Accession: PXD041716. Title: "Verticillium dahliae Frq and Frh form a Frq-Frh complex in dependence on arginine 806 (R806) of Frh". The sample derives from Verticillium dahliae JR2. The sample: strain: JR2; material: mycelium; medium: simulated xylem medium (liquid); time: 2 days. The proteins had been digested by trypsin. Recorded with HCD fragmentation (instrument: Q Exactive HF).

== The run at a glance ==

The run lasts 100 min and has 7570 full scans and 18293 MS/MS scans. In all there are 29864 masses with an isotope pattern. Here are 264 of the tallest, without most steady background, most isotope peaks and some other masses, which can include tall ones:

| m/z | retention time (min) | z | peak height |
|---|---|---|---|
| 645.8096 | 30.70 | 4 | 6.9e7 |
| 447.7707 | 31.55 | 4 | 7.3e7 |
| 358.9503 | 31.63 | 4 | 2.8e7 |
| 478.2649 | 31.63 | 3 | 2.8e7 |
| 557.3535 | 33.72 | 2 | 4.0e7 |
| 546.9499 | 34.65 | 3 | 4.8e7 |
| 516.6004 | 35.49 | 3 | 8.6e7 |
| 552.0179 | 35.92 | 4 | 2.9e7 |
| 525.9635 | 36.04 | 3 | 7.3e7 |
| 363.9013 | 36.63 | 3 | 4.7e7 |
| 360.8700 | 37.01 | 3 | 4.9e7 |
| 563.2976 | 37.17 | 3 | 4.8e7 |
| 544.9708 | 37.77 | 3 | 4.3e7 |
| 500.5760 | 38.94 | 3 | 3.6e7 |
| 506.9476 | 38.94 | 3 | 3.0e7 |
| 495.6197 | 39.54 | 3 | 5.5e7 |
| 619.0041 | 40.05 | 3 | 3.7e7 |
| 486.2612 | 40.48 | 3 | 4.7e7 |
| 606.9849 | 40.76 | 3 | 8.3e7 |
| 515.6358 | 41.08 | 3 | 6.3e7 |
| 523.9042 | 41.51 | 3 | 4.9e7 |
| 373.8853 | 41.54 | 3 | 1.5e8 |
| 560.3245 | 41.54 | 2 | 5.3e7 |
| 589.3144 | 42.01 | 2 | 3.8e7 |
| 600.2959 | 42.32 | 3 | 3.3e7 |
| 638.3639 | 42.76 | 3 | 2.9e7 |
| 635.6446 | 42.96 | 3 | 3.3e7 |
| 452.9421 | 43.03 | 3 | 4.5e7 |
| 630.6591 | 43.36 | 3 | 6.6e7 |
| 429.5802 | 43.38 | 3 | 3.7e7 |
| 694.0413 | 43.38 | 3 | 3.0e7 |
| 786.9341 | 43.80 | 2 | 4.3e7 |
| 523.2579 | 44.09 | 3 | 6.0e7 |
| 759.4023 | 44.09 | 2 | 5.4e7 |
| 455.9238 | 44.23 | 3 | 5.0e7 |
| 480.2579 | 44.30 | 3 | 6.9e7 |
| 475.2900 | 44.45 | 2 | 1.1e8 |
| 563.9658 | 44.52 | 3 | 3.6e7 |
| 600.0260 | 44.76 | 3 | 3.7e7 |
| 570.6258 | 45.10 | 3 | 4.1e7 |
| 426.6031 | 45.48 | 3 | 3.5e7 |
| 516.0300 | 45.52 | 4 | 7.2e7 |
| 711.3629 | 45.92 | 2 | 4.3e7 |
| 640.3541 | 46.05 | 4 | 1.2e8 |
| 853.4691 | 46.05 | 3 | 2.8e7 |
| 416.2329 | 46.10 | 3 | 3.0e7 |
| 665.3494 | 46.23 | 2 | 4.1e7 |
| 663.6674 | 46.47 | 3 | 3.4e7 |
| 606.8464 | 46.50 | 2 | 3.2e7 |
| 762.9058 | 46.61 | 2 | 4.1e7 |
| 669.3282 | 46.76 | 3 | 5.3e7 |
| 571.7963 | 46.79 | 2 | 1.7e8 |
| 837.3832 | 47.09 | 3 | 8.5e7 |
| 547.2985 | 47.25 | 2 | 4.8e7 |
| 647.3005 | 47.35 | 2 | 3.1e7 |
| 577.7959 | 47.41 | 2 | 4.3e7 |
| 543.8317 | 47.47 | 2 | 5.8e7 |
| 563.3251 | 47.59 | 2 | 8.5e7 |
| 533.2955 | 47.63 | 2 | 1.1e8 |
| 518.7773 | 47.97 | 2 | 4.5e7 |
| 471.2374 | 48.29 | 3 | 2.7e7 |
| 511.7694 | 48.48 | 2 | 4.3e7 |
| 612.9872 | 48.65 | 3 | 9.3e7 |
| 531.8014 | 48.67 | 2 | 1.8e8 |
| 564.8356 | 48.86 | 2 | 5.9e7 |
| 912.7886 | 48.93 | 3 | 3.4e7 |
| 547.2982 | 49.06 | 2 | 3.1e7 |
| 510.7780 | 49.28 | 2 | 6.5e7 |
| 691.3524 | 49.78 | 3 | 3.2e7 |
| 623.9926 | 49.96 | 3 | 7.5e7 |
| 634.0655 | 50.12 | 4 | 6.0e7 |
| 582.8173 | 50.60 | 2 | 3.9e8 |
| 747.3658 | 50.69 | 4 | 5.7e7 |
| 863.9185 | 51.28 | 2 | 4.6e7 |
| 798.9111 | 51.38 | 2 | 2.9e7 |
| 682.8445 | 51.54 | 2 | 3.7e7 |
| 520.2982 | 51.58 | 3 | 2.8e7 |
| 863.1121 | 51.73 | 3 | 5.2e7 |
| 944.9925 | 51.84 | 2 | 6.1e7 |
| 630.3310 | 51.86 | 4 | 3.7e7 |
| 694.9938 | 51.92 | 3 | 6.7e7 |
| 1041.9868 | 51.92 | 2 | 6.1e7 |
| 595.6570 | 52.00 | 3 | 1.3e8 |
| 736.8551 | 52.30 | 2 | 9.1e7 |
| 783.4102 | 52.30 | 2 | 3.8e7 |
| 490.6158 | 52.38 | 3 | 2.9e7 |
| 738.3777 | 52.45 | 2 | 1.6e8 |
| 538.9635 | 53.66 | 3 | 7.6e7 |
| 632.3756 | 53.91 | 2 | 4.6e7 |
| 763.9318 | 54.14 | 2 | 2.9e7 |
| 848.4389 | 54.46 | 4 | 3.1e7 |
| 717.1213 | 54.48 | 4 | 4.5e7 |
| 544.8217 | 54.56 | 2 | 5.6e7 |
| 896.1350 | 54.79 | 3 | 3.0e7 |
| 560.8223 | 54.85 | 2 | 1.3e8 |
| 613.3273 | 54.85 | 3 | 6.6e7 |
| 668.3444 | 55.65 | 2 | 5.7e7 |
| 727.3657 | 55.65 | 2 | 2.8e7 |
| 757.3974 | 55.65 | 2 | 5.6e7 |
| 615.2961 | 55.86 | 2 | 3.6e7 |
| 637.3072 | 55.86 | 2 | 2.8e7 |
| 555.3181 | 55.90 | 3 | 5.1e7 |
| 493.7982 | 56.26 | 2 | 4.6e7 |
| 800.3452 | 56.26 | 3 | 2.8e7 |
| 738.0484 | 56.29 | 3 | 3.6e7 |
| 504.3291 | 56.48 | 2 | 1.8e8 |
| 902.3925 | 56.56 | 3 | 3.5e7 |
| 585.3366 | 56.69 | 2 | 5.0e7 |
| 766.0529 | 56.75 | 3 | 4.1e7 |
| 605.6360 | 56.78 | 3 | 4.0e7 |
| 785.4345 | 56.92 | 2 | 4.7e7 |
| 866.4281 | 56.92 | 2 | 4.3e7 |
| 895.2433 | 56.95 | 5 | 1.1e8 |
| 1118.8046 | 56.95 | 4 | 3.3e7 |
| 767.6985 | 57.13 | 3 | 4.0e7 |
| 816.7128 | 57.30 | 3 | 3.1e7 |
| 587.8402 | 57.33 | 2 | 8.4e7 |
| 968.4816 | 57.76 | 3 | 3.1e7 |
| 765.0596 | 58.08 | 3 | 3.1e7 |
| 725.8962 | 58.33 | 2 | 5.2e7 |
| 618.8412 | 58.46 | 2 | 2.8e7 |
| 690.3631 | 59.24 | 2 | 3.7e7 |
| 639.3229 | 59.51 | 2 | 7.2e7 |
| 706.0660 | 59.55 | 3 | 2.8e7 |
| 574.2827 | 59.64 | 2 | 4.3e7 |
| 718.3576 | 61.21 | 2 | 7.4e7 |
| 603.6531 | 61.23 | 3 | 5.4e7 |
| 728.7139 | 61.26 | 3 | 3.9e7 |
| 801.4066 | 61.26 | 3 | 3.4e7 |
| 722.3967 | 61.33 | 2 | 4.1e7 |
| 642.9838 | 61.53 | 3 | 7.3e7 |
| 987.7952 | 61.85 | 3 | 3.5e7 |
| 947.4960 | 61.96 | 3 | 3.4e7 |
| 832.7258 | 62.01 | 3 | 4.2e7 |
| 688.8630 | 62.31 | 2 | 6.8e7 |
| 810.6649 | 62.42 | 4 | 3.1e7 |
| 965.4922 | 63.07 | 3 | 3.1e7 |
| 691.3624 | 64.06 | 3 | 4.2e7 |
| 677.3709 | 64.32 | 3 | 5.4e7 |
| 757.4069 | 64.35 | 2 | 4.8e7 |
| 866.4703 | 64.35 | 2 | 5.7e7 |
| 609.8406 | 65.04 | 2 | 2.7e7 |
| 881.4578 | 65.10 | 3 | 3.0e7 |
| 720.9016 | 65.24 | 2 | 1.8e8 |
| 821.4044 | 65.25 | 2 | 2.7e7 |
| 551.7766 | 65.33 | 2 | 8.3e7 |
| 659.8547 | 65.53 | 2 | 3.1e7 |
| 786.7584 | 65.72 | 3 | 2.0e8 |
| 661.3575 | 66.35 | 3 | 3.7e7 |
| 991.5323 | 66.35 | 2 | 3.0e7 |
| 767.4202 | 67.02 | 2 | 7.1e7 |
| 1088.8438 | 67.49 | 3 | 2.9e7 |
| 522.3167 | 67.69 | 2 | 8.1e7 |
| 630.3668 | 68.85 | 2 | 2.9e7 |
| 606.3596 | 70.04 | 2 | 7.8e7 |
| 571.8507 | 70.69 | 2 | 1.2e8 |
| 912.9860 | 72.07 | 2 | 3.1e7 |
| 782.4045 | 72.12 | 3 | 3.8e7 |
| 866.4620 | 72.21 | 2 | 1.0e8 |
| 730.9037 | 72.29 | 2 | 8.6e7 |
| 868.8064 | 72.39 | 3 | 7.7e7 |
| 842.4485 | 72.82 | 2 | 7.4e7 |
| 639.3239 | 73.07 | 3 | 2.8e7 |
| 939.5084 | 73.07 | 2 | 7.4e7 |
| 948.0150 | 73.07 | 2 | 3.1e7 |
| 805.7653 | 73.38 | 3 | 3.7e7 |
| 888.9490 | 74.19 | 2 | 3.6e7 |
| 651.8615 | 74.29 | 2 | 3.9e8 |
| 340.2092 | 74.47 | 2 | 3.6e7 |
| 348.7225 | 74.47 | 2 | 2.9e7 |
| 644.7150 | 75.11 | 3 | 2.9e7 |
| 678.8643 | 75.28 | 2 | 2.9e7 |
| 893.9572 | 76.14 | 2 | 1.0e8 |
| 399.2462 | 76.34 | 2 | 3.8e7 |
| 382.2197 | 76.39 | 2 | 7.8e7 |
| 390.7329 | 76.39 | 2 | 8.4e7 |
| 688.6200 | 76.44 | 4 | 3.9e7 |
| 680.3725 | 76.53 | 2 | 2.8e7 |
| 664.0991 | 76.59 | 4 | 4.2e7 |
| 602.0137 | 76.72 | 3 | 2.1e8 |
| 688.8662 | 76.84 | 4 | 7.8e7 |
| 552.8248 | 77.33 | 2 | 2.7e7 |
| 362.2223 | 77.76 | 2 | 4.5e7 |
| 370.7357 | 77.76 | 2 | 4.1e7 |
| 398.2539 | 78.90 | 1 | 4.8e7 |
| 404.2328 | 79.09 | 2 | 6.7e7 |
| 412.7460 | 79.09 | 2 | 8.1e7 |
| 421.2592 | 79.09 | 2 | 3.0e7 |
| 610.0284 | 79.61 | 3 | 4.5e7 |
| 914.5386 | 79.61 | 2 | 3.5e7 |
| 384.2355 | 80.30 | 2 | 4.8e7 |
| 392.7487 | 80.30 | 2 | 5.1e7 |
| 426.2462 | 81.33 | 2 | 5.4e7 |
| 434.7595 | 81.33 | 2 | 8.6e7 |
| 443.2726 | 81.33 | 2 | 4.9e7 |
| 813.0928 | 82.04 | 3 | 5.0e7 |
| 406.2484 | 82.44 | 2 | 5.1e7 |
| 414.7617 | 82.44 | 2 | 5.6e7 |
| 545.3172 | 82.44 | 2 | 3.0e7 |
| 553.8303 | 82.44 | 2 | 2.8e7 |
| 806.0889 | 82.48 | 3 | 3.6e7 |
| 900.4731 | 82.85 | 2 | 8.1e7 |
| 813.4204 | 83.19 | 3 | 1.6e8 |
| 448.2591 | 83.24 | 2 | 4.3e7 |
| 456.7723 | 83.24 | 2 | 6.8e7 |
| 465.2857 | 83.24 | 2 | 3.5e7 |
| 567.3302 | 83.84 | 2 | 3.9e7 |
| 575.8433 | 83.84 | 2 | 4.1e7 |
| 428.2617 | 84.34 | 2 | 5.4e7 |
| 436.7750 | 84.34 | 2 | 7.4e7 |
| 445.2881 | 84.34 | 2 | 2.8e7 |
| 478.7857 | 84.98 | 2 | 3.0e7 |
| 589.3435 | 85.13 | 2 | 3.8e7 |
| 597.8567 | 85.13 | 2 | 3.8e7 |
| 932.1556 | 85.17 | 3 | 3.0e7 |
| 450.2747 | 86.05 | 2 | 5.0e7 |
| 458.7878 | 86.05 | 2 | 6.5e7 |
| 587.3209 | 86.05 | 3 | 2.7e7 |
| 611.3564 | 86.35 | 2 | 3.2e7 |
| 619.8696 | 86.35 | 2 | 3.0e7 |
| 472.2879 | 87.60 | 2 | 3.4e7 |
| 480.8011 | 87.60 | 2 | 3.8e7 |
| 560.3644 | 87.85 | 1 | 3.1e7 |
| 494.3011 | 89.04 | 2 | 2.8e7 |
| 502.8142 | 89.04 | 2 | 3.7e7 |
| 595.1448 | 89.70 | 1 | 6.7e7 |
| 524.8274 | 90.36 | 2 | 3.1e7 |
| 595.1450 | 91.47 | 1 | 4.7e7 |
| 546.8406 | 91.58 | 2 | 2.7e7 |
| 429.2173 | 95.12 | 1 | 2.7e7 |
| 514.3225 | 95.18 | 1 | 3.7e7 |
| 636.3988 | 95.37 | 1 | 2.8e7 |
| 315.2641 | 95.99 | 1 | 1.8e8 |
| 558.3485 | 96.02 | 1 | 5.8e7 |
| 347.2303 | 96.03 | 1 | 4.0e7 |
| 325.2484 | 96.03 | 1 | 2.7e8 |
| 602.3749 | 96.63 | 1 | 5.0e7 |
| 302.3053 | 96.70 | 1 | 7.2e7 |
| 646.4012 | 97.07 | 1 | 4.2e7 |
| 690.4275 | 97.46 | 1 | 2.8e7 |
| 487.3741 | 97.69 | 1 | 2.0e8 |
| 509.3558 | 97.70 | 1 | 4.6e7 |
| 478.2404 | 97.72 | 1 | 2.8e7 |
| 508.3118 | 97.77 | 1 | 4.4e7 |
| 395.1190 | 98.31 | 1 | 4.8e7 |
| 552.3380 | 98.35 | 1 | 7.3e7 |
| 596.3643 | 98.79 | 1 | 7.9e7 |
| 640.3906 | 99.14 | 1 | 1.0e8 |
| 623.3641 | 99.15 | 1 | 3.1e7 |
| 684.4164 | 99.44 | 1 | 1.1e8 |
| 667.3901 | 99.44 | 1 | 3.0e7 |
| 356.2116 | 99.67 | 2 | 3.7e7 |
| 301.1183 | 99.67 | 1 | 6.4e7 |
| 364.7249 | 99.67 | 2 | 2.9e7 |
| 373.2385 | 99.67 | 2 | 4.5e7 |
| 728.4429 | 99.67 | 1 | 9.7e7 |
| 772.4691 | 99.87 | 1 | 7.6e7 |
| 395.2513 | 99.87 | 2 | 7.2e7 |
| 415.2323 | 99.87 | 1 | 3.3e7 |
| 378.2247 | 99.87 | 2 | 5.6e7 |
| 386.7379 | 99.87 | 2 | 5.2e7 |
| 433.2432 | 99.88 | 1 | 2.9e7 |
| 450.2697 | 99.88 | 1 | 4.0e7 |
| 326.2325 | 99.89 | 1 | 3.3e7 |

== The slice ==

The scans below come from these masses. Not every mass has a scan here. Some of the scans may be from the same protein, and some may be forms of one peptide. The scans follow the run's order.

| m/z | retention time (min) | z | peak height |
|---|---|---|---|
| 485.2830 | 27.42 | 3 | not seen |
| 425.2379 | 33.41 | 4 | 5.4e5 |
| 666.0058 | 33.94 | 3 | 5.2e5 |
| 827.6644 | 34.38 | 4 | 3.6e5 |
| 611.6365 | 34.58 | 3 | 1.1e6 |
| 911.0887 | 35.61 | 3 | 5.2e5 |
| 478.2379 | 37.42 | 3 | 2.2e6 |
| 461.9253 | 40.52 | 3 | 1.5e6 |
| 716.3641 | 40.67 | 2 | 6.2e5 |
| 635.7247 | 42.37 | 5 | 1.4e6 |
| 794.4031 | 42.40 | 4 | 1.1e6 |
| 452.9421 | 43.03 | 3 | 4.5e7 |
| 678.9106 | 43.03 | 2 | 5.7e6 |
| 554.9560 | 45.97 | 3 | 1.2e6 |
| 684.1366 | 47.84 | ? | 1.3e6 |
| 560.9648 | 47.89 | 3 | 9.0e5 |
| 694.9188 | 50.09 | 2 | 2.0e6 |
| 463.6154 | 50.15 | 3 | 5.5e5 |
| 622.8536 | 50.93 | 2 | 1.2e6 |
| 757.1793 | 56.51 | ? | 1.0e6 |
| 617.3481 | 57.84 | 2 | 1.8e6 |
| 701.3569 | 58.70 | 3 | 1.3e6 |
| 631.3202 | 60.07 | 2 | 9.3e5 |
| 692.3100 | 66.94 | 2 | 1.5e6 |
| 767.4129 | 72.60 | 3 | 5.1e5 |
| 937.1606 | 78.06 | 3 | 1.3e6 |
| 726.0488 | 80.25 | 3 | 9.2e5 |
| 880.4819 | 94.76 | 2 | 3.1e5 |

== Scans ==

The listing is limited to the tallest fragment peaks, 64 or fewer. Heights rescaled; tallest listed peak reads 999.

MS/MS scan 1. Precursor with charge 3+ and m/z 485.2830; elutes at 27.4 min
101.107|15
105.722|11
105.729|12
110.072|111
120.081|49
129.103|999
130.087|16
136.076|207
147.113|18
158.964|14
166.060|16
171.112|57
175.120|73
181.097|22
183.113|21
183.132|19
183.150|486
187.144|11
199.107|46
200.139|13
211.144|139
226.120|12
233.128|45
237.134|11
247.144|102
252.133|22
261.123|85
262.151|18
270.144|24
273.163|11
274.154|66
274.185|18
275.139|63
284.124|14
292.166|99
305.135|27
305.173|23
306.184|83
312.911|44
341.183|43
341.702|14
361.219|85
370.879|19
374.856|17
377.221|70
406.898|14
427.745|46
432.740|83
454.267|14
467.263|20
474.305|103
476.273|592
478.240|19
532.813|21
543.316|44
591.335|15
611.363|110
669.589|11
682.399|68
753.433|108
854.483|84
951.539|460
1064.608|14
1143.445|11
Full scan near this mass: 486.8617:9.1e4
First choice: KYPIPTAAHLVSR with an M+1 precursor, 0.99
Interpreted peaks: [(101.11, "a1"), (110.07, "Imm-H"), (136.08, "Imm-Y"), (171.11, "int PT-CO"), (175.12, "y1"), (181.10, "int PT-H2O"), (183.15, "int PI-CO"), (199.11, "int PT"), (211.14, "int PI"), (233.13, "int YP-CO"), (252.13, "int PTA-H2O"), (261.12, "int YP"), (262.15, "y2"), (270.14, "int PTA"), (274.15, "b2-H2O"), (275.14, "b2-NH3"), (292.17, "b2"), (306.18, "y5++"), (341.18, "int PTAA"), (341.70, "y6++"), (361.22, "y3"), (377.22, "y7++"), (427.75, "y8++"), (467.26, "y9-H2O++"), (474.31, "y4"), (476.27, "y9++"), (478.24, "int PTAAH"), (532.81, "y10++"), (611.36, "y5"), (682.40, "y6"), (753.43, "y7"), (854.48, "y8"), (951.54, "y9"), (1064.61, "y10")]

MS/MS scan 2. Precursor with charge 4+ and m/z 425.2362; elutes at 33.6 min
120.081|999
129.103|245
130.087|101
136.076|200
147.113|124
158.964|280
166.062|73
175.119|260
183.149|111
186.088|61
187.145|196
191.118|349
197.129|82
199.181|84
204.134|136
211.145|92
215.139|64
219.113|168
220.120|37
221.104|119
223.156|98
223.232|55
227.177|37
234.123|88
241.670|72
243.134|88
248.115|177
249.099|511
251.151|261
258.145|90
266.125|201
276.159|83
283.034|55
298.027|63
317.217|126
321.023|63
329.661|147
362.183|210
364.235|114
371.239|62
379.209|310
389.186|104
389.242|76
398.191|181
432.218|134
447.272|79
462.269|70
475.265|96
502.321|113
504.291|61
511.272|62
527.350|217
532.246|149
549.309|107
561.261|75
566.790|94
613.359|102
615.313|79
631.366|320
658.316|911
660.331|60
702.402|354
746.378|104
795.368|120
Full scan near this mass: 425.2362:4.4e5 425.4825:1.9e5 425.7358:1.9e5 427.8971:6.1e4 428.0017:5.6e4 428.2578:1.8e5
First choice: QHILGQILHPEAADR, 0.90
Interpreted peaks: [(175.12, "y1"), (248.12, "b2-H2O"), (249.10, "b2-NH3"), (266.13, "b2"), (329.66, "y6++"), (362.18, "b3-NH3"), (364.24, "int HIL"), (379.21, "b3"), (389.19, "y7-H2O++"), (398.19, "y7++"), (432.22, "y4"), (475.27, "b4-NH3"), (511.27, "y9++"), (549.31, "b5"), (561.26, "y5"), (566.79, "y10-NH3++"), (658.32, "y6"), (795.37, "y7")]

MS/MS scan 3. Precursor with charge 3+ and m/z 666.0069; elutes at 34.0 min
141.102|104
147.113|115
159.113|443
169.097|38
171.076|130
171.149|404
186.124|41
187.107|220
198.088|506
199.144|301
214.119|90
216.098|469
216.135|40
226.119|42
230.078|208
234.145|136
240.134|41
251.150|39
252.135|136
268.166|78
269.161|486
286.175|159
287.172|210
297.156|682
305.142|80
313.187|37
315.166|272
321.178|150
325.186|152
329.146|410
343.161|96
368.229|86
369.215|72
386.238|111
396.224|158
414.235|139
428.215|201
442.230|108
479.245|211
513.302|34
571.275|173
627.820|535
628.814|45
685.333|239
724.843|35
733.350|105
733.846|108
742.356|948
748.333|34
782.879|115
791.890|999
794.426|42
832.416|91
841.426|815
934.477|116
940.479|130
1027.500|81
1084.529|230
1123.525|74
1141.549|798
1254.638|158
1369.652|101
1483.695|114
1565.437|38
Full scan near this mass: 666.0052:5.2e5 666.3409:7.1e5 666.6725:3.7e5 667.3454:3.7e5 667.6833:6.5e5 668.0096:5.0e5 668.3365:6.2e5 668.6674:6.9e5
First choice: GASVVVNDLGGSFKGEGTSSK, 0.99
Interpreted peaks: [(147.11, "y1"), (159.11, "int SV-CO"), (169.10, "int SV-H2O"), (171.15, "int VV-CO"), (186.12, "int KG"), (187.11, "int SV"), (198.09, "b3-H2O"), (199.14, "int VV"), (214.12, "int VN"), (216.10, "b3"), (216.14, "y2-H2O"), (230.08, "int ND"), (234.15, "y2"), (268.17, "int SVV-H2O"), (286.18, "int SVV"), (287.17, "a4"), (297.16, "b4-H2O"), (313.19, "int VVN"), (315.17, "b4"), (321.18, "y3"), (329.15, "int VND"), (343.16, "int NDL"), (386.24, "a5"), (396.22, "b5-H2O"), (414.24, "b5"), (428.22, "int VVND"), (442.23, "int VNDL"), (479.25, "y5"), (513.30, "b6"), (571.28, "y12++"), (627.82, "y13++"), (685.33, "y14++"), (733.35, "y15-H2O++"), (733.85, "y15-NH3++"), (742.36, "y15++"), (782.88, "y16-H2O++"), (791.89, "y16++"), (832.42, "y17-H2O++"), (841.43, "y17++"), (934.48, "y19++"), (940.48, "y9"), (1027.50, "y10"), (1084.53, "y11"), (1141.55, "y12"), (1254.64, "y13"), (1369.65, "y14"), (1483.70, "y15")]

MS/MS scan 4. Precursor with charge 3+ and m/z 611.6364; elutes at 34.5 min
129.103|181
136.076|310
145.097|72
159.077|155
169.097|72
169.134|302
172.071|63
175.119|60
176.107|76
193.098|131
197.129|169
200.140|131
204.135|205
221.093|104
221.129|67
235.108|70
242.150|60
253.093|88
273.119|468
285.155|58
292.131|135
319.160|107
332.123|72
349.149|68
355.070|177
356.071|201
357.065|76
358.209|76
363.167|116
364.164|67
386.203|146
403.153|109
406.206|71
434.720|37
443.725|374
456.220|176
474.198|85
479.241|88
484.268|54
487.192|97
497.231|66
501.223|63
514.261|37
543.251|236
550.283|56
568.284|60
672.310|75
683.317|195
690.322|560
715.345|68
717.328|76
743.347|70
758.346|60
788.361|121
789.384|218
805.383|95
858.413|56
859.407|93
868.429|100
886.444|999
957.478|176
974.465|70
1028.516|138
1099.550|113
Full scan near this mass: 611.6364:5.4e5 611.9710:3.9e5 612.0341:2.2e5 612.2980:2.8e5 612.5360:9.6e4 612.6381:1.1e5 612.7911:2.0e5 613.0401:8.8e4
First choice: TGNLQGYAAAPVFSHDGK, 0.99
Interpreted peaks: [(129.10, "y1-H2O"), (136.08, "Imm-Y"), (159.08, "b2"), (169.10, "int AP"), (169.13, "int PV-CO"), (172.07, "int GN"), (193.10, "int GY-CO"), (197.13, "int PV"), (204.14, "y2"), (221.09, "int GY"), (235.11, "int YA"), (242.15, "int LQ"), (253.09, "int HD"), (273.12, "b3"), (285.16, "int GNL"), (292.13, "int GYA"), (319.16, "y3"), (349.15, "int QGY"), (358.21, "a4"), (363.17, "int GYAA"), (386.20, "b4"), (434.72, "y8-H2O++"), (443.73, "y8++"), (456.22, "y4"), (479.24, "y9++"), (487.19, "int FSHD"), (497.23, "b5-NH3"), (514.26, "b5"), (543.25, "y5"), (550.28, "y11++"), (568.28, "int PVFSH"), (672.31, "y6-H2O"), (683.32, "int PVFSHD"), (690.32, "y6"), (715.35, "y14-H2O++"), (717.33, "b7-NH3"), (788.36, "b8-NH3"), (789.38, "y7"), (805.38, "b8"), (858.41, "b9-H2O"), (868.43, "y8-H2O"), (886.44, "y8"), (957.48, "y9"), (1028.52, "y10"), (1099.55, "y11")]

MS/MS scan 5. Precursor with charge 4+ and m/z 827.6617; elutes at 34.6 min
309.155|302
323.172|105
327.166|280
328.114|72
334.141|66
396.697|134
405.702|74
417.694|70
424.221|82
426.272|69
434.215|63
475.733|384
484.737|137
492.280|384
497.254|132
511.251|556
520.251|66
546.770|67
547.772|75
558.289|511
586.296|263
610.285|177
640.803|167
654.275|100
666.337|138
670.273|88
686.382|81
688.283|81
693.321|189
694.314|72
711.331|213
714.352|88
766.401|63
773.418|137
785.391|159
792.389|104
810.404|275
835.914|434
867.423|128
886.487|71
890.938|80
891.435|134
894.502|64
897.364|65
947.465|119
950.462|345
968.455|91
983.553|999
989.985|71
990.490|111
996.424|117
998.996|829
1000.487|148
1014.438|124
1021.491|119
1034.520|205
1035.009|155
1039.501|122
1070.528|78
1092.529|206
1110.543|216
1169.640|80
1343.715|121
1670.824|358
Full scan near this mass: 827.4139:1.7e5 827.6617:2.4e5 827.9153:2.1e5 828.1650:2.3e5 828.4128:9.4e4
First choice: TVPPQTGETVGTAAPTQPDDSSSVPLSKPGGEKA with an M+1 precursor, 0.80
Interpreted peaks: [(309.16, "int PQT-H2O"), (323.17, "int PPQ"), (327.17, "int PQT"), (328.11, "int PDD"), (424.22, "int PPQT"), (426.27, "int PLSK"), (492.28, "y10++"), (558.29, "y6"), (610.29, "int PPQTGE"), (654.28, "int PTQPDD"), (666.34, "y20+++"), (686.38, "y7"), (773.42, "y8"), (792.39, "b8-H2O"), (810.40, "b8"), (835.91, "y17++"), (886.49, "y9"), (890.94, "y18-H2O++"), (891.44, "y18-NH3++"), (950.46, "y19++"), (983.55, "y10"), (989.99, "y20-H2O++"), (990.49, "y20-NH3++"), (999.00, "y20++"), (1034.52, "y21++"), (1169.64, "y12"), (1343.72, "y14"), (1670.82, "y17")]

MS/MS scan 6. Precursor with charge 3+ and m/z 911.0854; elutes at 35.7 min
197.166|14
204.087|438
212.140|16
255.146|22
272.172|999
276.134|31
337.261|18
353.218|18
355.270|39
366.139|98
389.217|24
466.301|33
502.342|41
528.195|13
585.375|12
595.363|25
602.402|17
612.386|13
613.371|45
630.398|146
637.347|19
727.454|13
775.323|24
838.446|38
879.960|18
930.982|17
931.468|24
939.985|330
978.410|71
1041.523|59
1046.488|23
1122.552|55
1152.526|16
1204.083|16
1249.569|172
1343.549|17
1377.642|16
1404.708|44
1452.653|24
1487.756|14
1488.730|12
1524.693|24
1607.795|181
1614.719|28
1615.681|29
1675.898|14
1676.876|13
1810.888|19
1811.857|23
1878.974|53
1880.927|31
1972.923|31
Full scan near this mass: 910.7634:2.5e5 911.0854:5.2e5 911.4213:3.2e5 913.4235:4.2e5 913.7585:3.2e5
First choice: KLIFQPPSN[+1054.3700]YTDPR with an M+1 precursor, 0.90
Interpreted peaks: [(204.09, "HexNAc"), (255.15, "y2-NH3"), (272.17, "y2"), (276.13, "int FQ"), (337.26, "b3-H2O"), (355.27, "b3"), (366.14, "HexHexNAc"), (389.22, "int IFQ"), (502.34, "b4"), (528.20, "Hex2HexNAc"), (602.40, "a5"), (612.39, "b5-H2O"), (613.37, "b5-NH3"), (630.40, "b5"), (727.45, "b6"), (838.45, "Y0++"), (939.99, "Y1++"), (1041.52, "Y2++"), (1046.49, "y9"), (1122.55, "Y3++"), (1404.71, "b12"), (1675.90, "Y0"), (1878.97, "Y1")]

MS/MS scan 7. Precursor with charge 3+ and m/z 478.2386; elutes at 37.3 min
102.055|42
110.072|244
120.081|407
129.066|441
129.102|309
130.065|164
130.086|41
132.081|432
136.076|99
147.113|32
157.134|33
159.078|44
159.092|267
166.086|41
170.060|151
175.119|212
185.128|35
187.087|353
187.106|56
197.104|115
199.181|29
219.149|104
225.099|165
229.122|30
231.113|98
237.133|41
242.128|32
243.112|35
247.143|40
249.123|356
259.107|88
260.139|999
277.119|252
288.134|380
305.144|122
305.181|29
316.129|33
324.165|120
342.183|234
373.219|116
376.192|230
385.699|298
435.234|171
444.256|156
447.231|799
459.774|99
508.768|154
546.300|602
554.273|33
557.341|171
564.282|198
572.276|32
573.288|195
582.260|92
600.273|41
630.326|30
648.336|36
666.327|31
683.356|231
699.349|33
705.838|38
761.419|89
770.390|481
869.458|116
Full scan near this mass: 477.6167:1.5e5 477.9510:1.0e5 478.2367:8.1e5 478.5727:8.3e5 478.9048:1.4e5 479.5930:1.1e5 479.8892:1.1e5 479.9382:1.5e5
First choice: TWEFVSHVASGGR, 0.99
Interpreted peaks: [(102.06, "Imm-E"), (110.07, "Imm-H"), (120.08, "Imm-F"), (159.08, "int AS"), (159.09, "Imm-W"), (175.12, "y1"), (187.11, "int VS"), (197.10, "int SH-CO"), (219.15, "int FV-CO"), (225.10, "int SH"), (237.13, "int HV"), (247.14, "int FV"), (249.12, "int EF-CO"), (259.11, "int EF-H2O"), (260.14, "a2"), (277.12, "int EF"), (288.13, "b2"), (316.13, "int WE"), (324.17, "int VSH"), (342.18, "y7++"), (376.19, "y4"), (385.70, "y8++"), (435.23, "y9++"), (447.23, "y5"), (508.77, "y10++"), (546.30, "y6"), (564.28, "y11-H2O++"), (573.29, "y11++"), (666.33, "y12++"), (683.36, "y7"), (770.39, "y8"), (869.46, "y9")]

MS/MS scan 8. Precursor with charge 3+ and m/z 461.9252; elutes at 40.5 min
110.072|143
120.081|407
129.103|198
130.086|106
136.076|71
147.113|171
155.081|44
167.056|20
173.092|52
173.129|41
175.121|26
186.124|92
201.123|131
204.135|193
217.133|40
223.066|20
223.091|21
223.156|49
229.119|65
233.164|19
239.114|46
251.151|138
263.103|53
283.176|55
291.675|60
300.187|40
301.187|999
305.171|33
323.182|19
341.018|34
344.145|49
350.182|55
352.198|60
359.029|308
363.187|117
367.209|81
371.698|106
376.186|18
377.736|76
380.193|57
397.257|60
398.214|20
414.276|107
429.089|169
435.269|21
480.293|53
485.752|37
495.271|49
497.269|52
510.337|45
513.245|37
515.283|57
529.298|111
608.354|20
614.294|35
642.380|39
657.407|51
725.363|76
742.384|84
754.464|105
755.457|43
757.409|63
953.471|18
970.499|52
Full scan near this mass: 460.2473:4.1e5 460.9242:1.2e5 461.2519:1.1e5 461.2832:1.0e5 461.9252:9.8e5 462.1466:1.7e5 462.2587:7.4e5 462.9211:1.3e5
First choice: KTHLFDIDIPGK, 0.99
Interpreted peaks: [(110.07, "Imm-H"), (120.08, "Imm-F"), (129.10, "y1-H2O"), (130.09, "y1-NH3"), (147.11, "y1"), (155.08, "int PG"), (186.12, "y2-H2O"), (201.12, "int DI-CO"), (204.14, "y2"), (223.16, "int HL-CO"), (229.12, "int DI"), (239.11, "int TH"), (251.15, "int HL"), (263.10, "int FD"), (283.18, "y3-H2O"), (301.19, "y3"), (344.15, "int DID"), (350.18, "b3-NH3"), (352.20, "int THL"), (363.19, "b6-NH3++"), (367.21, "b3"), (371.70, "b6++"), (376.19, "int LFD"), (480.29, "b4"), (485.75, "b8++"), (513.25, "int HLFD"), (529.30, "y5"), (642.38, "y6"), (725.36, "b6-NH3"), (742.38, "b6"), (757.41, "y7"), (953.47, "b8-NH3"), (970.50, "b8")]

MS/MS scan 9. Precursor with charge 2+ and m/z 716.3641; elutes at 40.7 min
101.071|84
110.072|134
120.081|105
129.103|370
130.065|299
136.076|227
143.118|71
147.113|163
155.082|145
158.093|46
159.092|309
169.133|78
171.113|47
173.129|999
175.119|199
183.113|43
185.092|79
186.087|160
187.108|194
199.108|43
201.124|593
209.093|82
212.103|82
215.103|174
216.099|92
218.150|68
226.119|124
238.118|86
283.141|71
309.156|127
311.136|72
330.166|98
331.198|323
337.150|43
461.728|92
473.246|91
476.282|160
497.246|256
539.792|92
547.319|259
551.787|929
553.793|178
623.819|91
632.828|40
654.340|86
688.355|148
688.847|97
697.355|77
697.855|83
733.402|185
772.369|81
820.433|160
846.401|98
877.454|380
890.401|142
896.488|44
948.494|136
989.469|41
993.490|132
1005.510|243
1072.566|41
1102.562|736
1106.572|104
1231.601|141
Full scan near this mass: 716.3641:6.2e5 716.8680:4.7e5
First choice: TVEPGAGSWASTLR, 0.99
Interpreted peaks: [(155.08, "int PG"), (158.09, "y1-NH3"), (159.09, "Imm-W"), (173.13, "a2"), (175.12, "y1"), (183.11, "b2-H2O"), (186.09, "int GAG"), (201.12, "b2"), (216.10, "int AGS"), (226.12, "int PGA"), (283.14, "int PGAG"), (330.17, "b3"), (476.28, "y4"), (547.32, "y5"), (551.79, "y11++"), (733.40, "y6"), (820.43, "y7"), (877.45, "y8"), (948.49, "y9"), (1005.51, "y10"), (1102.56, "y11"), (1231.60, "y12")]

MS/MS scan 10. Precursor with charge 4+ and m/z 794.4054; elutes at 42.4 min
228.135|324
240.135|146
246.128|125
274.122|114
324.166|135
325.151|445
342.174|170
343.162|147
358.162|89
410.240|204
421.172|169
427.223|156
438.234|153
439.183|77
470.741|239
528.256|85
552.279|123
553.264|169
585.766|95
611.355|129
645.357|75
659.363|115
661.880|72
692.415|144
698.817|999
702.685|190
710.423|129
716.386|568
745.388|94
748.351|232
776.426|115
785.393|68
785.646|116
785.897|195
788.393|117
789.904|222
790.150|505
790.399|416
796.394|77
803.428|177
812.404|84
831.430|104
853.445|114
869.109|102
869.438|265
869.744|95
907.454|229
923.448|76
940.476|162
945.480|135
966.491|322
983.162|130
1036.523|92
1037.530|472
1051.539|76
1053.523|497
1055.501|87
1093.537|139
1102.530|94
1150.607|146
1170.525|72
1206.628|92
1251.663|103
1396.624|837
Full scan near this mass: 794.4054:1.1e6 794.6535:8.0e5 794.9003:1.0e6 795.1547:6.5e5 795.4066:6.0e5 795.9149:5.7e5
First choice: QVNIDLEEKPGTINKVPEDDSHGGGWLAR, 0.99
Interpreted peaks: [(228.14, "b2"), (324.17, "b3-H2O"), (325.15, "b3-NH3"), (342.17, "b3"), (343.16, "int NID"), (358.16, "int DLE"), (427.22, "y8++"), (438.23, "b4-NH3"), (470.74, "y9++"), (528.26, "y10++"), (552.28, "b5-H2O"), (553.26, "b5-NH3"), (585.77, "y11++"), (611.36, "int PGTINK"), (659.36, "y6"), (698.82, "y13++"), (702.69, "y20+++"), (716.39, "y7"), (745.39, "y21+++"), (748.35, "y14++"), (788.39, "y22+++"), (789.90, "precursor-H2O++++"), (790.15, "precursor-NH3++++"), (790.40, "precursor-NH3++++ 13C"), (812.40, "b7"), (853.45, "y8"), (869.11, "y24+++"), (869.44, "y24+++ 13C"), (907.45, "y25+++"), (923.45, "b8-H2O"), (940.48, "y9"), (983.16, "y27+++"), (1051.54, "b9-H2O"), (1053.52, "y20++"), (1055.50, "y10"), (1170.53, "y11"), (1396.62, "y13")]

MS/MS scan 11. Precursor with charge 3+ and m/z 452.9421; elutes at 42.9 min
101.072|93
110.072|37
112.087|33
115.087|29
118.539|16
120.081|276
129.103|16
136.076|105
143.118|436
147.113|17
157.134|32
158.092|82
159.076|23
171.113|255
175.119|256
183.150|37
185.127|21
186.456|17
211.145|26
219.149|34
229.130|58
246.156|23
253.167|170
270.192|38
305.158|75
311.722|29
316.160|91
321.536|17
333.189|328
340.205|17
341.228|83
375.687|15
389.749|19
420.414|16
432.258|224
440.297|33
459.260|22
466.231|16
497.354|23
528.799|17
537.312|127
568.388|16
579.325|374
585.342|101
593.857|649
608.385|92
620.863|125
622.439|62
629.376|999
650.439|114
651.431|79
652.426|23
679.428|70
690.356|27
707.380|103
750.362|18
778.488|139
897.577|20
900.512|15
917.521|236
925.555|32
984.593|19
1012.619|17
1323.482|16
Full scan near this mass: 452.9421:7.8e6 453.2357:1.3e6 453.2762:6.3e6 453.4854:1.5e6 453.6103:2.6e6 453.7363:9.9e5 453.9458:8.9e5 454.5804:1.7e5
First choice: VALRPLQFVSAR, 0.99
Interpreted peaks: [(101.07, "Imm-Q"), (112.09, "Imm-R-NH3"), (120.08, "Imm-F"), (143.12, "a2"), (157.13, "int AL-CO"), (158.09, "y1-NH3"), (159.08, "int SA"), (171.11, "b2"), (175.12, "y1"), (183.15, "int PL-CO"), (185.13, "int AL"), (211.15, "int PL"), (229.13, "y2-NH3"), (246.16, "y2"), (270.19, "int LR"), (316.16, "y3-NH3"), (333.19, "y3"), (341.23, "int ALR"), (389.75, "b7++"), (432.26, "y4"), (440.30, "b4"), (459.26, "y8++"), (528.80, "y9-NH3++"), (537.31, "y9++"), (579.33, "y5"), (585.34, "y10-NH3++"), (593.86, "y10++"), (620.86, "y11-NH3++"), (622.44, "a6"), (629.38, "y11++"), (650.44, "b6"), (690.36, "y6-NH3"), (707.38, "y6"), (778.49, "b7"), (917.52, "y8"), (925.56, "b8")]

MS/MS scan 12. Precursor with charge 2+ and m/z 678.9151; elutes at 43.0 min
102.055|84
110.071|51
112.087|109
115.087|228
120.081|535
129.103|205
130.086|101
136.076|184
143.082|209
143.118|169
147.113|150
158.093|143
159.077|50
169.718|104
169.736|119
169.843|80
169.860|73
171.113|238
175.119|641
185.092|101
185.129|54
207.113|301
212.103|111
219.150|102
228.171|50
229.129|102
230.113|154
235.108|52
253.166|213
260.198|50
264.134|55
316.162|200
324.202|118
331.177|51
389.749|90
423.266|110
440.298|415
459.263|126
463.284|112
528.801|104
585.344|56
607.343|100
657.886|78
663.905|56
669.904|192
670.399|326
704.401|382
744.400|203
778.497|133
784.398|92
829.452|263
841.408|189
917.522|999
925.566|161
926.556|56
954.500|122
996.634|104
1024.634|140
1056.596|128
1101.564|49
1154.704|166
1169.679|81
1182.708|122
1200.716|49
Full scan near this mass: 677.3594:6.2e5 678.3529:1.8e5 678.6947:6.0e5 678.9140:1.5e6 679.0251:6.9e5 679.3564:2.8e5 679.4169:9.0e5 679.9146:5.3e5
Same neutral mass as scan 11, in a different charge state and at about the same time. The peaks in common include scan 11's b2, b4, b7, b7++, b8, y1, y8 and y8++.
First choice: VALRPLQFVSAR, 0.90
Interpreted peaks: [(112.09, "Imm-R-NH3"), (120.08, "Imm-F"), (143.12, "a2"), (158.09, "y1-NH3"), (159.08, "int SA"), (171.11, "b2"), (175.12, "y1"), (185.13, "int AL"), (229.13, "y2-NH3"), (316.16, "y3-NH3"), (389.75, "b7++"), (423.27, "b4-NH3"), (440.30, "b4"), (459.26, "y8++"), (463.28, "b8++"), (528.80, "y9-NH3++"), (585.34, "y10-NH3++"), (669.90, "precursor-H2O++"), (670.40, "precursor-NH3++"), (778.50, "b7"), (917.52, "y8"), (925.57, "b8"), (996.63, "a9"), (1024.63, "b9"), (1056.60, "y9-NH3"), (1154.70, "a11"), (1169.68, "y10-NH3"), (1182.71, "b11")]

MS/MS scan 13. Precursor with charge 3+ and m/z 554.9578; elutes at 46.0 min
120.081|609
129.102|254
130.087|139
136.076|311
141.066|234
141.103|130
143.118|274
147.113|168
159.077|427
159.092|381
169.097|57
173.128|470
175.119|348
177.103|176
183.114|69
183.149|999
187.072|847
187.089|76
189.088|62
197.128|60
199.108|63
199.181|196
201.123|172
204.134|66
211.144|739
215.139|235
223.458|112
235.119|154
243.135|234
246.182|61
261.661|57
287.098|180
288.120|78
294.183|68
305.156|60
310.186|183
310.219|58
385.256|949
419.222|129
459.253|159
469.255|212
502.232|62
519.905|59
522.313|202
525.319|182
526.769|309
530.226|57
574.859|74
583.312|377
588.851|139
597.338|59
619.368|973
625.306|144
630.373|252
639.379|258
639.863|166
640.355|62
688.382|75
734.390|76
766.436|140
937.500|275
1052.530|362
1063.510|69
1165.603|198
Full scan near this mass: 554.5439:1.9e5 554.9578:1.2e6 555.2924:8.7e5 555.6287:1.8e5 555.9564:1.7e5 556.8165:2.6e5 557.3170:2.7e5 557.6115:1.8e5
First choice: GETPLIDGNFPHPIR, 0.99
Interpreted peaks: [(120.08, "Imm-F"), (159.08, "a2"), (175.12, "y1"), (183.15, "int PL-CO"), (187.07, "b2"), (199.11, "int TP"), (211.14, "int PL"), (235.12, "int PH"), (261.66, "y4++"), (287.10, "int DGN"), (288.12, "b3"), (310.19, "y5++"), (385.26, "y3"), (459.25, "y12+++"), (469.26, "y8++"), (522.31, "y4"), (526.77, "y9++"), (583.31, "y10++"), (619.37, "y5"), (688.38, "y12++"), (766.44, "y6"), (937.50, "y8"), (1052.53, "y9"), (1165.60, "y10")]

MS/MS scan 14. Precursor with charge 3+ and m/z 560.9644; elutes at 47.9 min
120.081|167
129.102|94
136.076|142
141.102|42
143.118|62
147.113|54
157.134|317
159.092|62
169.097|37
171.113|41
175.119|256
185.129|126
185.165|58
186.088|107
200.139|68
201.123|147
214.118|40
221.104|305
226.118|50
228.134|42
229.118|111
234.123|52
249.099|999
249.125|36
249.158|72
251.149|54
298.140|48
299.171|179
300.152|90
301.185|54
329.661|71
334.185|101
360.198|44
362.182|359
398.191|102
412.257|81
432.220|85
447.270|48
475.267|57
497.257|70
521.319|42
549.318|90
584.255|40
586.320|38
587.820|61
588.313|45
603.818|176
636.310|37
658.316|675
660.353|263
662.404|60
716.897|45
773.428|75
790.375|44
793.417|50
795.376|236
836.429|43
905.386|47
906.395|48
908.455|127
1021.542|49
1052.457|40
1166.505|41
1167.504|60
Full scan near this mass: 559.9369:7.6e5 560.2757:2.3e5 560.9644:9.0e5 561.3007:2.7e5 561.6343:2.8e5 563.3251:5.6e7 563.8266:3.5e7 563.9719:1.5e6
Compared with scan 2, the neutral mass is about 17.04 Da lighter. The peaks in common include scan 2's y1, y4, y6, y6++, y7 and y7++.
First choice: [-17.0265]-QHILGQILHPEAADR, 0.99
Interpreted peaks: [(143.12, "int LG-CO"), (171.11, "int LG"), (175.12, "y1"), (186.09, "int GQ"), (221.10, "a2"), (249.10, "b2"), (251.15, "int HI"), (298.14, "int PEA"), (299.17, "int LGQ"), (329.66, "y6++"), (334.19, "a3"), (362.18, "b3"), (398.19, "y7++"), (412.26, "int ILGQ"), (432.22, "y4"), (447.27, "a4"), (475.27, "b4"), (603.82, "y11++"), (658.32, "y6"), (660.35, "b6"), (716.90, "y13++"), (773.43, "b7"), (795.38, "y7"), (908.46, "y8"), (1021.54, "y9")]

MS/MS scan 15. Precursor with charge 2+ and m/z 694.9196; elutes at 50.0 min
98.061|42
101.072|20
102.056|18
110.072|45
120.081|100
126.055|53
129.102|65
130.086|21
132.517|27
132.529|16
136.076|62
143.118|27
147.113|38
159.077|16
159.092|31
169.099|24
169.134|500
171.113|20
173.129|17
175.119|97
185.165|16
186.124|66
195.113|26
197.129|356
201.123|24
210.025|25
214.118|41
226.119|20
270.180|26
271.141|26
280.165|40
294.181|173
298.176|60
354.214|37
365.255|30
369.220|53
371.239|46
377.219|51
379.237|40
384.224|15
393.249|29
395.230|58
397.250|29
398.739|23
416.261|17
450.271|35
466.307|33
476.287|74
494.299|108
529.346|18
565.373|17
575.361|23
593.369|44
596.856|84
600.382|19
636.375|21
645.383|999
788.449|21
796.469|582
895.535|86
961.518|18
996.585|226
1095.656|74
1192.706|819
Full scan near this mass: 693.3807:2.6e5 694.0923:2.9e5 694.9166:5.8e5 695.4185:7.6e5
First choice: VPPVTVPNTLPVR, 0.99
Interpreted peaks: [(169.13, "a2"), (173.13, "int VT-CO"), (175.12, "y1"), (195.11, "int PP"), (197.13, "b2"), (201.12, "int VT"), (280.17, "int PVT-H2O"), (294.18, "b3"), (298.18, "int PVT"), (354.21, "y3-NH3"), (365.26, "a4"), (371.24, "y3"), (393.25, "b4"), (395.23, "int PPVT"), (398.74, "y7++"), (466.31, "a5"), (476.29, "b5-H2O"), (494.30, "b5"), (565.37, "a6"), (575.36, "b6-H2O"), (593.37, "b6"), (596.86, "y11++"), (636.38, "y12-H2O++"), (645.38, "y12++"), (796.47, "y7"), (895.54, "y8"), (996.59, "y9"), (1095.66, "y10"), (1192.71, "y11")]

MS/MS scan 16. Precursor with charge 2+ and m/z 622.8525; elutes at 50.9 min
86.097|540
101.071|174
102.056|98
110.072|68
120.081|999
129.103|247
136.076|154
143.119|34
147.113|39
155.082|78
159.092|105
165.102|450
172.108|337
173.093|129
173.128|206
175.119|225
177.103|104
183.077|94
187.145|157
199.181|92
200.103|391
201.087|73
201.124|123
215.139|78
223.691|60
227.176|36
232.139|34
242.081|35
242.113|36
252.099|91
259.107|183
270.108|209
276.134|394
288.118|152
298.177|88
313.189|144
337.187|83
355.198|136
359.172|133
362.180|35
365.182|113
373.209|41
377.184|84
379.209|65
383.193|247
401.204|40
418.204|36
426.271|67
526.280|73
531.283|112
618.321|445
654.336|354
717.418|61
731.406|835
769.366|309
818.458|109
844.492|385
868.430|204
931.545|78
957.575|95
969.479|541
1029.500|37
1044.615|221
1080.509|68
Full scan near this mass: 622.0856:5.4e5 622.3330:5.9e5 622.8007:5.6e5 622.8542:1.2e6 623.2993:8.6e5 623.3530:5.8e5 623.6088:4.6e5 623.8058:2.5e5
First choice: EASLILSLNER, 0.90
Interpreted peaks: [(86.10, "Imm-L/I"), (102.06, "a1"), (173.09, "a2"), (175.12, "y1"), (183.08, "b2-H2O"), (201.09, "b2"), (270.11, "b3-H2O"), (288.12, "b3"), (373.21, "a4"), (383.19, "b4-H2O"), (401.20, "b4"), (418.20, "y3"), (618.32, "y5"), (731.41, "y6"), (844.49, "y7"), (957.58, "y8"), (1044.62, "y9")]

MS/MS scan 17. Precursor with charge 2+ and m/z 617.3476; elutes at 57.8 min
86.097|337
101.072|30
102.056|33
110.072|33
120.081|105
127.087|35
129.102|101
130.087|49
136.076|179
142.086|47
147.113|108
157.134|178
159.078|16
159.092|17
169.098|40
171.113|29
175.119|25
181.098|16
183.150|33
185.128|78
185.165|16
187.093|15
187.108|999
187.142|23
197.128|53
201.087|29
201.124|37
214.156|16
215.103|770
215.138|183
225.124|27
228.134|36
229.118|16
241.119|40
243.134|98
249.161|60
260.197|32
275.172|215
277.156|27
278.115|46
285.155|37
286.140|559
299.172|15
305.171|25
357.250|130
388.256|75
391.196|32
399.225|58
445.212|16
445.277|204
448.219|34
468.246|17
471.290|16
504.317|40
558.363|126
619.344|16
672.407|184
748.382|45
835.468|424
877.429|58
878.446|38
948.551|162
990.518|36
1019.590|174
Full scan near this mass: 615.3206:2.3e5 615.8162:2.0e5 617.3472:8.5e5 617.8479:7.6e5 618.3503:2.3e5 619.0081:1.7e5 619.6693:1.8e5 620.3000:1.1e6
First choice: DVALYNLGIGAK, 0.99
Interpreted peaks: [(86.10, "Imm-L/I"), (129.10, "y1-H2O"), (130.09, "y1-NH3"), (136.08, "Imm-Y"), (147.11, "y1"), (157.13, "int AL-CO"), (171.11, "int VA"), (185.13, "int AL"), (187.11, "a2"), (201.12, "y2-NH3"), (215.10, "b2"), (228.13, "int NL"), (249.16, "int LY-CO"), (275.17, "y3"), (277.16, "int LY"), (278.12, "int YN"), (285.16, "int NLG"), (286.14, "b3"), (299.17, "int GIGA"), (388.26, "y4"), (391.20, "int LYN"), (399.23, "b4"), (445.28, "y5"), (448.22, "int YNLG"), (558.36, "y6"), (672.41, "y7"), (835.47, "y8"), (948.55, "y9"), (1019.59, "y10")]

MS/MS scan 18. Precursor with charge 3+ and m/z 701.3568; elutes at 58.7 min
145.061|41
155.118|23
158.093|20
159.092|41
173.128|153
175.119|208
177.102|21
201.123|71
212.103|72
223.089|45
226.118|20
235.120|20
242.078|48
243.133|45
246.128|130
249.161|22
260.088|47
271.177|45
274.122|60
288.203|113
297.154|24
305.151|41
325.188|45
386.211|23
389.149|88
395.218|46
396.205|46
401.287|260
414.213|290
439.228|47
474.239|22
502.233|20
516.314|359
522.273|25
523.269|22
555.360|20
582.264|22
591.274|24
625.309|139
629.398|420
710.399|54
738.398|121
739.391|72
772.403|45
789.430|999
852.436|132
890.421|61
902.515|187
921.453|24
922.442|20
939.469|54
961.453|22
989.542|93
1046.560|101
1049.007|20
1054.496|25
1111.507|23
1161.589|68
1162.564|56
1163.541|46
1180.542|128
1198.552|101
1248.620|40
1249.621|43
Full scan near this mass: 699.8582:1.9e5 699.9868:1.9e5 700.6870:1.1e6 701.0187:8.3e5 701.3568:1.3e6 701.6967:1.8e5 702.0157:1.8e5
First choice: unknown

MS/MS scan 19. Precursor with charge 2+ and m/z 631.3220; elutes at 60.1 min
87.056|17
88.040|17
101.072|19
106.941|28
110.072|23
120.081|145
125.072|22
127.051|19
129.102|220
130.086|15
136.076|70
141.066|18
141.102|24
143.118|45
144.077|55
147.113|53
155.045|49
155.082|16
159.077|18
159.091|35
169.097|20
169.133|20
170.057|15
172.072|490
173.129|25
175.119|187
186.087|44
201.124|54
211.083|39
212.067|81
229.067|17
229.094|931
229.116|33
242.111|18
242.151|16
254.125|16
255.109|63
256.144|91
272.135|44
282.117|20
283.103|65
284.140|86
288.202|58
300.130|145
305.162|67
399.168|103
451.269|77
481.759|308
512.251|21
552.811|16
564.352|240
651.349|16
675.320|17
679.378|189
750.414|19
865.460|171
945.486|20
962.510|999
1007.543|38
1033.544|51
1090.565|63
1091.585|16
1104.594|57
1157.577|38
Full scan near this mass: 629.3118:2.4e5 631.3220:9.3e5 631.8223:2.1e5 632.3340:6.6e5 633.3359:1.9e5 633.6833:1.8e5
First choice: NGGAPWDLYLR, 0.99
Interpreted peaks: [(87.06, "a1"), (88.04, "Imm-D"), (136.08, "Imm-Y"), (141.10, "int AP-CO"), (144.08, "a2"), (155.05, "b2-NH3"), (159.09, "Imm-W"), (169.10, "int AP"), (172.07, "b2"), (175.12, "y1"), (186.09, "int GGA"), (201.12, "int DL-CO"), (211.08, "b3-H2O"), (212.07, "b3-NH3"), (229.09, "b3"), (229.12, "int DL"), (256.14, "int PW-CO"), (272.14, "a4"), (282.12, "b4-H2O"), (283.10, "b4-NH3"), (284.14, "int PW"), (288.20, "y2"), (300.13, "b4"), (399.17, "int PWD"), (451.27, "y3"), (481.76, "y7++"), (512.25, "int PWDL"), (564.35, "y4"), (679.38, "y5"), (865.46, "y6"), (945.49, "y7-NH3"), (962.51, "y7"), (1033.54, "y8"), (1090.57, "y9")]

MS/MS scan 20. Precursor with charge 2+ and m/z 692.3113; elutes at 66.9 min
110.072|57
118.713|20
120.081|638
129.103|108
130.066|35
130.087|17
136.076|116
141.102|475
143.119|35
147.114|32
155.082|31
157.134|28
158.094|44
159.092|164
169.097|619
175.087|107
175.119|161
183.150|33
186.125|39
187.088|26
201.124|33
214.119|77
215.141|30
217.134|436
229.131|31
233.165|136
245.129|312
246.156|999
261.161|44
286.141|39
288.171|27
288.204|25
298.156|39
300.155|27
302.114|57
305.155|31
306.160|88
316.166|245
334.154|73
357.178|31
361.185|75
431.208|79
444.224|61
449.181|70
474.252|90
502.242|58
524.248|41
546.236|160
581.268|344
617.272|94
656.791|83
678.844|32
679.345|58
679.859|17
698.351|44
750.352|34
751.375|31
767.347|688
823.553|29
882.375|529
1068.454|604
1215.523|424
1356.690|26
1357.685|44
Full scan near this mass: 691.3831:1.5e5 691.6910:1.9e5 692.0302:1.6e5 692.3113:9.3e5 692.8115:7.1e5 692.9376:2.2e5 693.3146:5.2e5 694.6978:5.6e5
First choice: APFWDWGYDAR, 0.99
Interpreted peaks: [(120.08, "Imm-F"), (136.08, "Imm-Y"), (141.10, "a2"), (158.09, "y1-NH3"), (159.09, "Imm-W"), (169.10, "b2"), (175.12, "y1"), (217.13, "int PF-CO"), (229.13, "y2-NH3"), (245.13, "int PF"), (246.16, "y2"), (288.17, "a3"), (298.16, "b3-H2O"), (302.11, "int WD"), (306.16, "int FW-CO"), (316.17, "b3"), (334.15, "int FW"), (361.19, "y3"), (431.21, "int PFW"), (449.18, "int FWD"), (474.25, "a4"), (502.24, "b4"), (524.25, "y4"), (546.24, "int PFWD"), (581.27, "y5"), (617.27, "b5"), (656.79, "y10++"), (767.35, "y6"), (882.38, "y7"), (1068.45, "y8"), (1215.52, "y9")]

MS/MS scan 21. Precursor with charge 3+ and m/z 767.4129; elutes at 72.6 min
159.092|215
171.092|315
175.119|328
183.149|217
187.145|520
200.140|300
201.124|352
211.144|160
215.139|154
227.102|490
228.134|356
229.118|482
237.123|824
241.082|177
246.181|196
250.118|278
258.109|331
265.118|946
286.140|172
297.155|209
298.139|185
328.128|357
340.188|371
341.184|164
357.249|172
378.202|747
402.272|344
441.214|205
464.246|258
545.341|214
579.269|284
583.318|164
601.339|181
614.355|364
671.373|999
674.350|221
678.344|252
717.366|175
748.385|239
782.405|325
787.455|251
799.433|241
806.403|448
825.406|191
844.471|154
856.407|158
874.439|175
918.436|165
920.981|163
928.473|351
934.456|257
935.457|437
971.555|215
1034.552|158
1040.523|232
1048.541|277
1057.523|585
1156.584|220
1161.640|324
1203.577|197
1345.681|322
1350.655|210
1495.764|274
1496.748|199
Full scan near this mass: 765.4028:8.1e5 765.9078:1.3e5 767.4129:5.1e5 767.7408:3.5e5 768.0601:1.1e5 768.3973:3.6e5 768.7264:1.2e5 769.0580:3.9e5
First choice: TYLIGGSIPELVEEQGPDGVVK, 0.90
Interpreted peaks: [(228.13, "int IGG"), (237.12, "a2"), (246.18, "y2"), (265.12, "b2"), (340.19, "int IPE"), (378.20, "b3"), (402.27, "y4"), (614.36, "y6"), (671.37, "y7"), (674.35, "b7-H2O"), (748.39, "y14++"), (782.41, "y8-NH3"), (799.43, "y8"), (928.47, "y9"), (1057.52, "y10"), (1156.58, "y11"), (1495.76, "y14")]

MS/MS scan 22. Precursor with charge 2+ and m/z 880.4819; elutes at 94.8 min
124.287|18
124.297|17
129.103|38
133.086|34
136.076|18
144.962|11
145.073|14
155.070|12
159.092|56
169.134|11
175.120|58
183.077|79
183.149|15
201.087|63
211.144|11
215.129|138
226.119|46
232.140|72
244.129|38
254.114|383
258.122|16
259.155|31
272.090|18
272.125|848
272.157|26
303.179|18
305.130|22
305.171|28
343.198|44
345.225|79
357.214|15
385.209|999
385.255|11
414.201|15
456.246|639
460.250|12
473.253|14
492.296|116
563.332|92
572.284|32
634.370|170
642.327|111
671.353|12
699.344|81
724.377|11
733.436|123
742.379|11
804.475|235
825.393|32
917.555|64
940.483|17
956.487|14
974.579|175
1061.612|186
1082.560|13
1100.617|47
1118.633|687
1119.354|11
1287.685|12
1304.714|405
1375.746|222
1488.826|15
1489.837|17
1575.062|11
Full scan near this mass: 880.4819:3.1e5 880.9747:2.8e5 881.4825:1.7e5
First choice: [+42.0106]-ASALAWGSGIAVAAFLGR, 0.99
Interpreted peaks: [(159.09, "Imm-W"), (175.12, "y1"), (183.08, "b2-H2O"), (201.09, "b2"), (232.14, "y2"), (244.13, "a3"), (254.11, "b3-H2O"), (258.12, "int AW"), (272.13, "b3"), (343.20, "int SALA"), (345.23, "y3"), (357.21, "a4"), (385.21, "b4"), (456.25, "b5"), (492.30, "y4"), (563.33, "y5"), (634.37, "y6"), (642.33, "b6"), (671.35, "a7"), (699.34, "b7"), (733.44, "y7"), (804.48, "y8"), (825.39, "b9-H2O"), (917.56, "y9"), (956.49, "b10"), (974.58, "y10"), (1061.61, "y11"), (1100.62, "y12-H2O"), (1118.63, "y12"), (1287.69, "y13-NH3"), (1304.71, "y13"), (1375.75, "y14"), (1488.83, "y15"), (1489.84, "y15 13C")]

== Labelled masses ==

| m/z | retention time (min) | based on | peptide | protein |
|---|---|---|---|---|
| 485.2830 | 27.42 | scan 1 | KYPIPTAAHLVSR with an M+1 precursor | Peroxisomal hydratase-dehydrogenase-epimerase (A0A2J8FHK8) |
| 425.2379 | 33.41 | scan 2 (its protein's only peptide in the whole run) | QHILGQILHPEAADR | Double-stranded DNA-binding domain-containing protein (A0A2J8FC68) (rests on one peptide) |
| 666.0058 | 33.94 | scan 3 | GASVVVNDLGGSFKGEGTSSK | Peroxisomal hydratase-dehydrogenase-epimerase (A0A2J8FHK8) |
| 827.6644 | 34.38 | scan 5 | TVPPQTGETVGTAAPTQPDDSSSVPLSKPGGEKA with an M+1 precursor (uncertain) | RRM domain-containing protein (A0A2J8E3J2), if the peptide is right |
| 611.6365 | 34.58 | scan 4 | TGNLQGYAAAPVFSHDGK | Dipeptidyl-peptidase V (A0AA44WI69) |
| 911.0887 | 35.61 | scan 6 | KLIFQPPSN[+1054.3700]YTDPR with an M+1 precursor | Glycoside hydrolase family 93 protein (A0AA44WNX4) |
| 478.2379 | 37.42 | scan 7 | TWEFVSHVASGGR | Glycoside hydrolase family 93 protein (A0AA44WNX4) |
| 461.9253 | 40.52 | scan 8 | KTHLFDIDIPGK | CN hydrolase domain-containing protein (A0A2J8BXV0) |
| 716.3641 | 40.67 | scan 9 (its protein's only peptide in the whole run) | TVEPGAGSWASTLR | Beta-xylosidase C-terminal Concanavalin A-like domain-containing protein (A0A444RR91) (rests on one peptide) |
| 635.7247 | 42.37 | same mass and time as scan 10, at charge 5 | QVNIDLEEKPGTINKVPEDDSHGGGWLAR | Glycine cleavage system H protein (A0A444RTN4) |
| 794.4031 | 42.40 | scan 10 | QVNIDLEEKPGTINKVPEDDSHGGGWLAR | Glycine cleavage system H protein (A0A444RTN4) |
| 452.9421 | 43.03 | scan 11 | VALRPLQFVSAR | 40S ribosomal protein S7 (A0A2J8D313) |
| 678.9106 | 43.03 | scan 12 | VALRPLQFVSAR | 40S ribosomal protein S7 (A0A2J8D313) |
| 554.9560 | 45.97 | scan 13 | GETPLIDGNFPHPIR | Nuclear movement protein nudC (A0A2J8EES7) |
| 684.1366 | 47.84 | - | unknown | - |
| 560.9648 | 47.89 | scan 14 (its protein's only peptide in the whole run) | [-17.0265]-QHILGQILHPEAADR | Double-stranded DNA-binding domain-containing protein (A0A2J8FC68) (rests on one peptide) |
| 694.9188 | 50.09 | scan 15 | VPPVTVPNTLPVR | Tyrosinase copper-binding domain-containing protein (A0A2J8BUT4) |
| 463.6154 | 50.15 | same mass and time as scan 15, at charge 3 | VPPVTVPNTLPVR | Tyrosinase copper-binding domain-containing protein (A0A2J8BUT4) |
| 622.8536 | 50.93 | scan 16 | EASLILSLNER | Mitochondrial import inner membrane translocase subunit TIM14 (A0A2J8DHZ0) |
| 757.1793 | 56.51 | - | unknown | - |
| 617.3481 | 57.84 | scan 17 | DVALYNLGIGAK | Peroxisomal hydratase-dehydrogenase-epimerase (A0A2J8FHK8) |
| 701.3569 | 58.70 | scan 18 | unknown | - |
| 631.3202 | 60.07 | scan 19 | NGGAPWDLYLR | Tyrosinase copper-binding domain-containing protein (A0A2J8BUT4) |
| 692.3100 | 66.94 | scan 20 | APFWDWGYDAR | Tyrosinase copper-binding domain-containing protein (A0A2J8BUT4) |
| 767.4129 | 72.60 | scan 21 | TYLIGGSIPELVEEQGPDGVVK | CN hydrolase domain-containing protein (A0A2J8BXV0) |
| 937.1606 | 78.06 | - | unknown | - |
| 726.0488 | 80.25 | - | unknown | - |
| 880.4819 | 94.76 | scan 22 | [+42.0106]-ASALAWGSGIAVAAFLGR | Mitochondrial import inner membrane translocase subunit TIM14 (A0A2J8DHZ0) |

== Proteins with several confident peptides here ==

- Scans 1, 3 and 17: 3 peptides of Peroxisomal hydratase-dehydrogenase-epimerase (BJF96_g2464, A0A2J8FHK8). These scans cover residues 33-53, 641-652 and 709-721 of its 904 residues.
- Scans 6 and 7: 2 peptides of Glycoside hydrolase family 93 protein (BJF96_g1908, A0AA44WNX4). These scans cover residues 27-40 and 145-157 of its 383 residues.
- Scans 8 and 21: 2 peptides of CN hydrolase domain-containing protein (BJF96_g7146, A0A2J8BXV0). These scans cover residues 92-113 and 134-145 of its 310 residues.
- Scans 15, 19 and 20: 3 peptides of Tyrosinase copper-binding domain-containing protein (BJF96_g8120, A0A2J8BUT4). These scans cover residues 49-59 and 154-177 of its 544 residues.
- Scans 16 and 22: 2 peptides of Mitochondrial import inner membrane translocase subunit TIM14 (BJF96_g9192, A0A2J8DHZ0). These scans cover residues 2-19 and 52-62 of its 106 residues.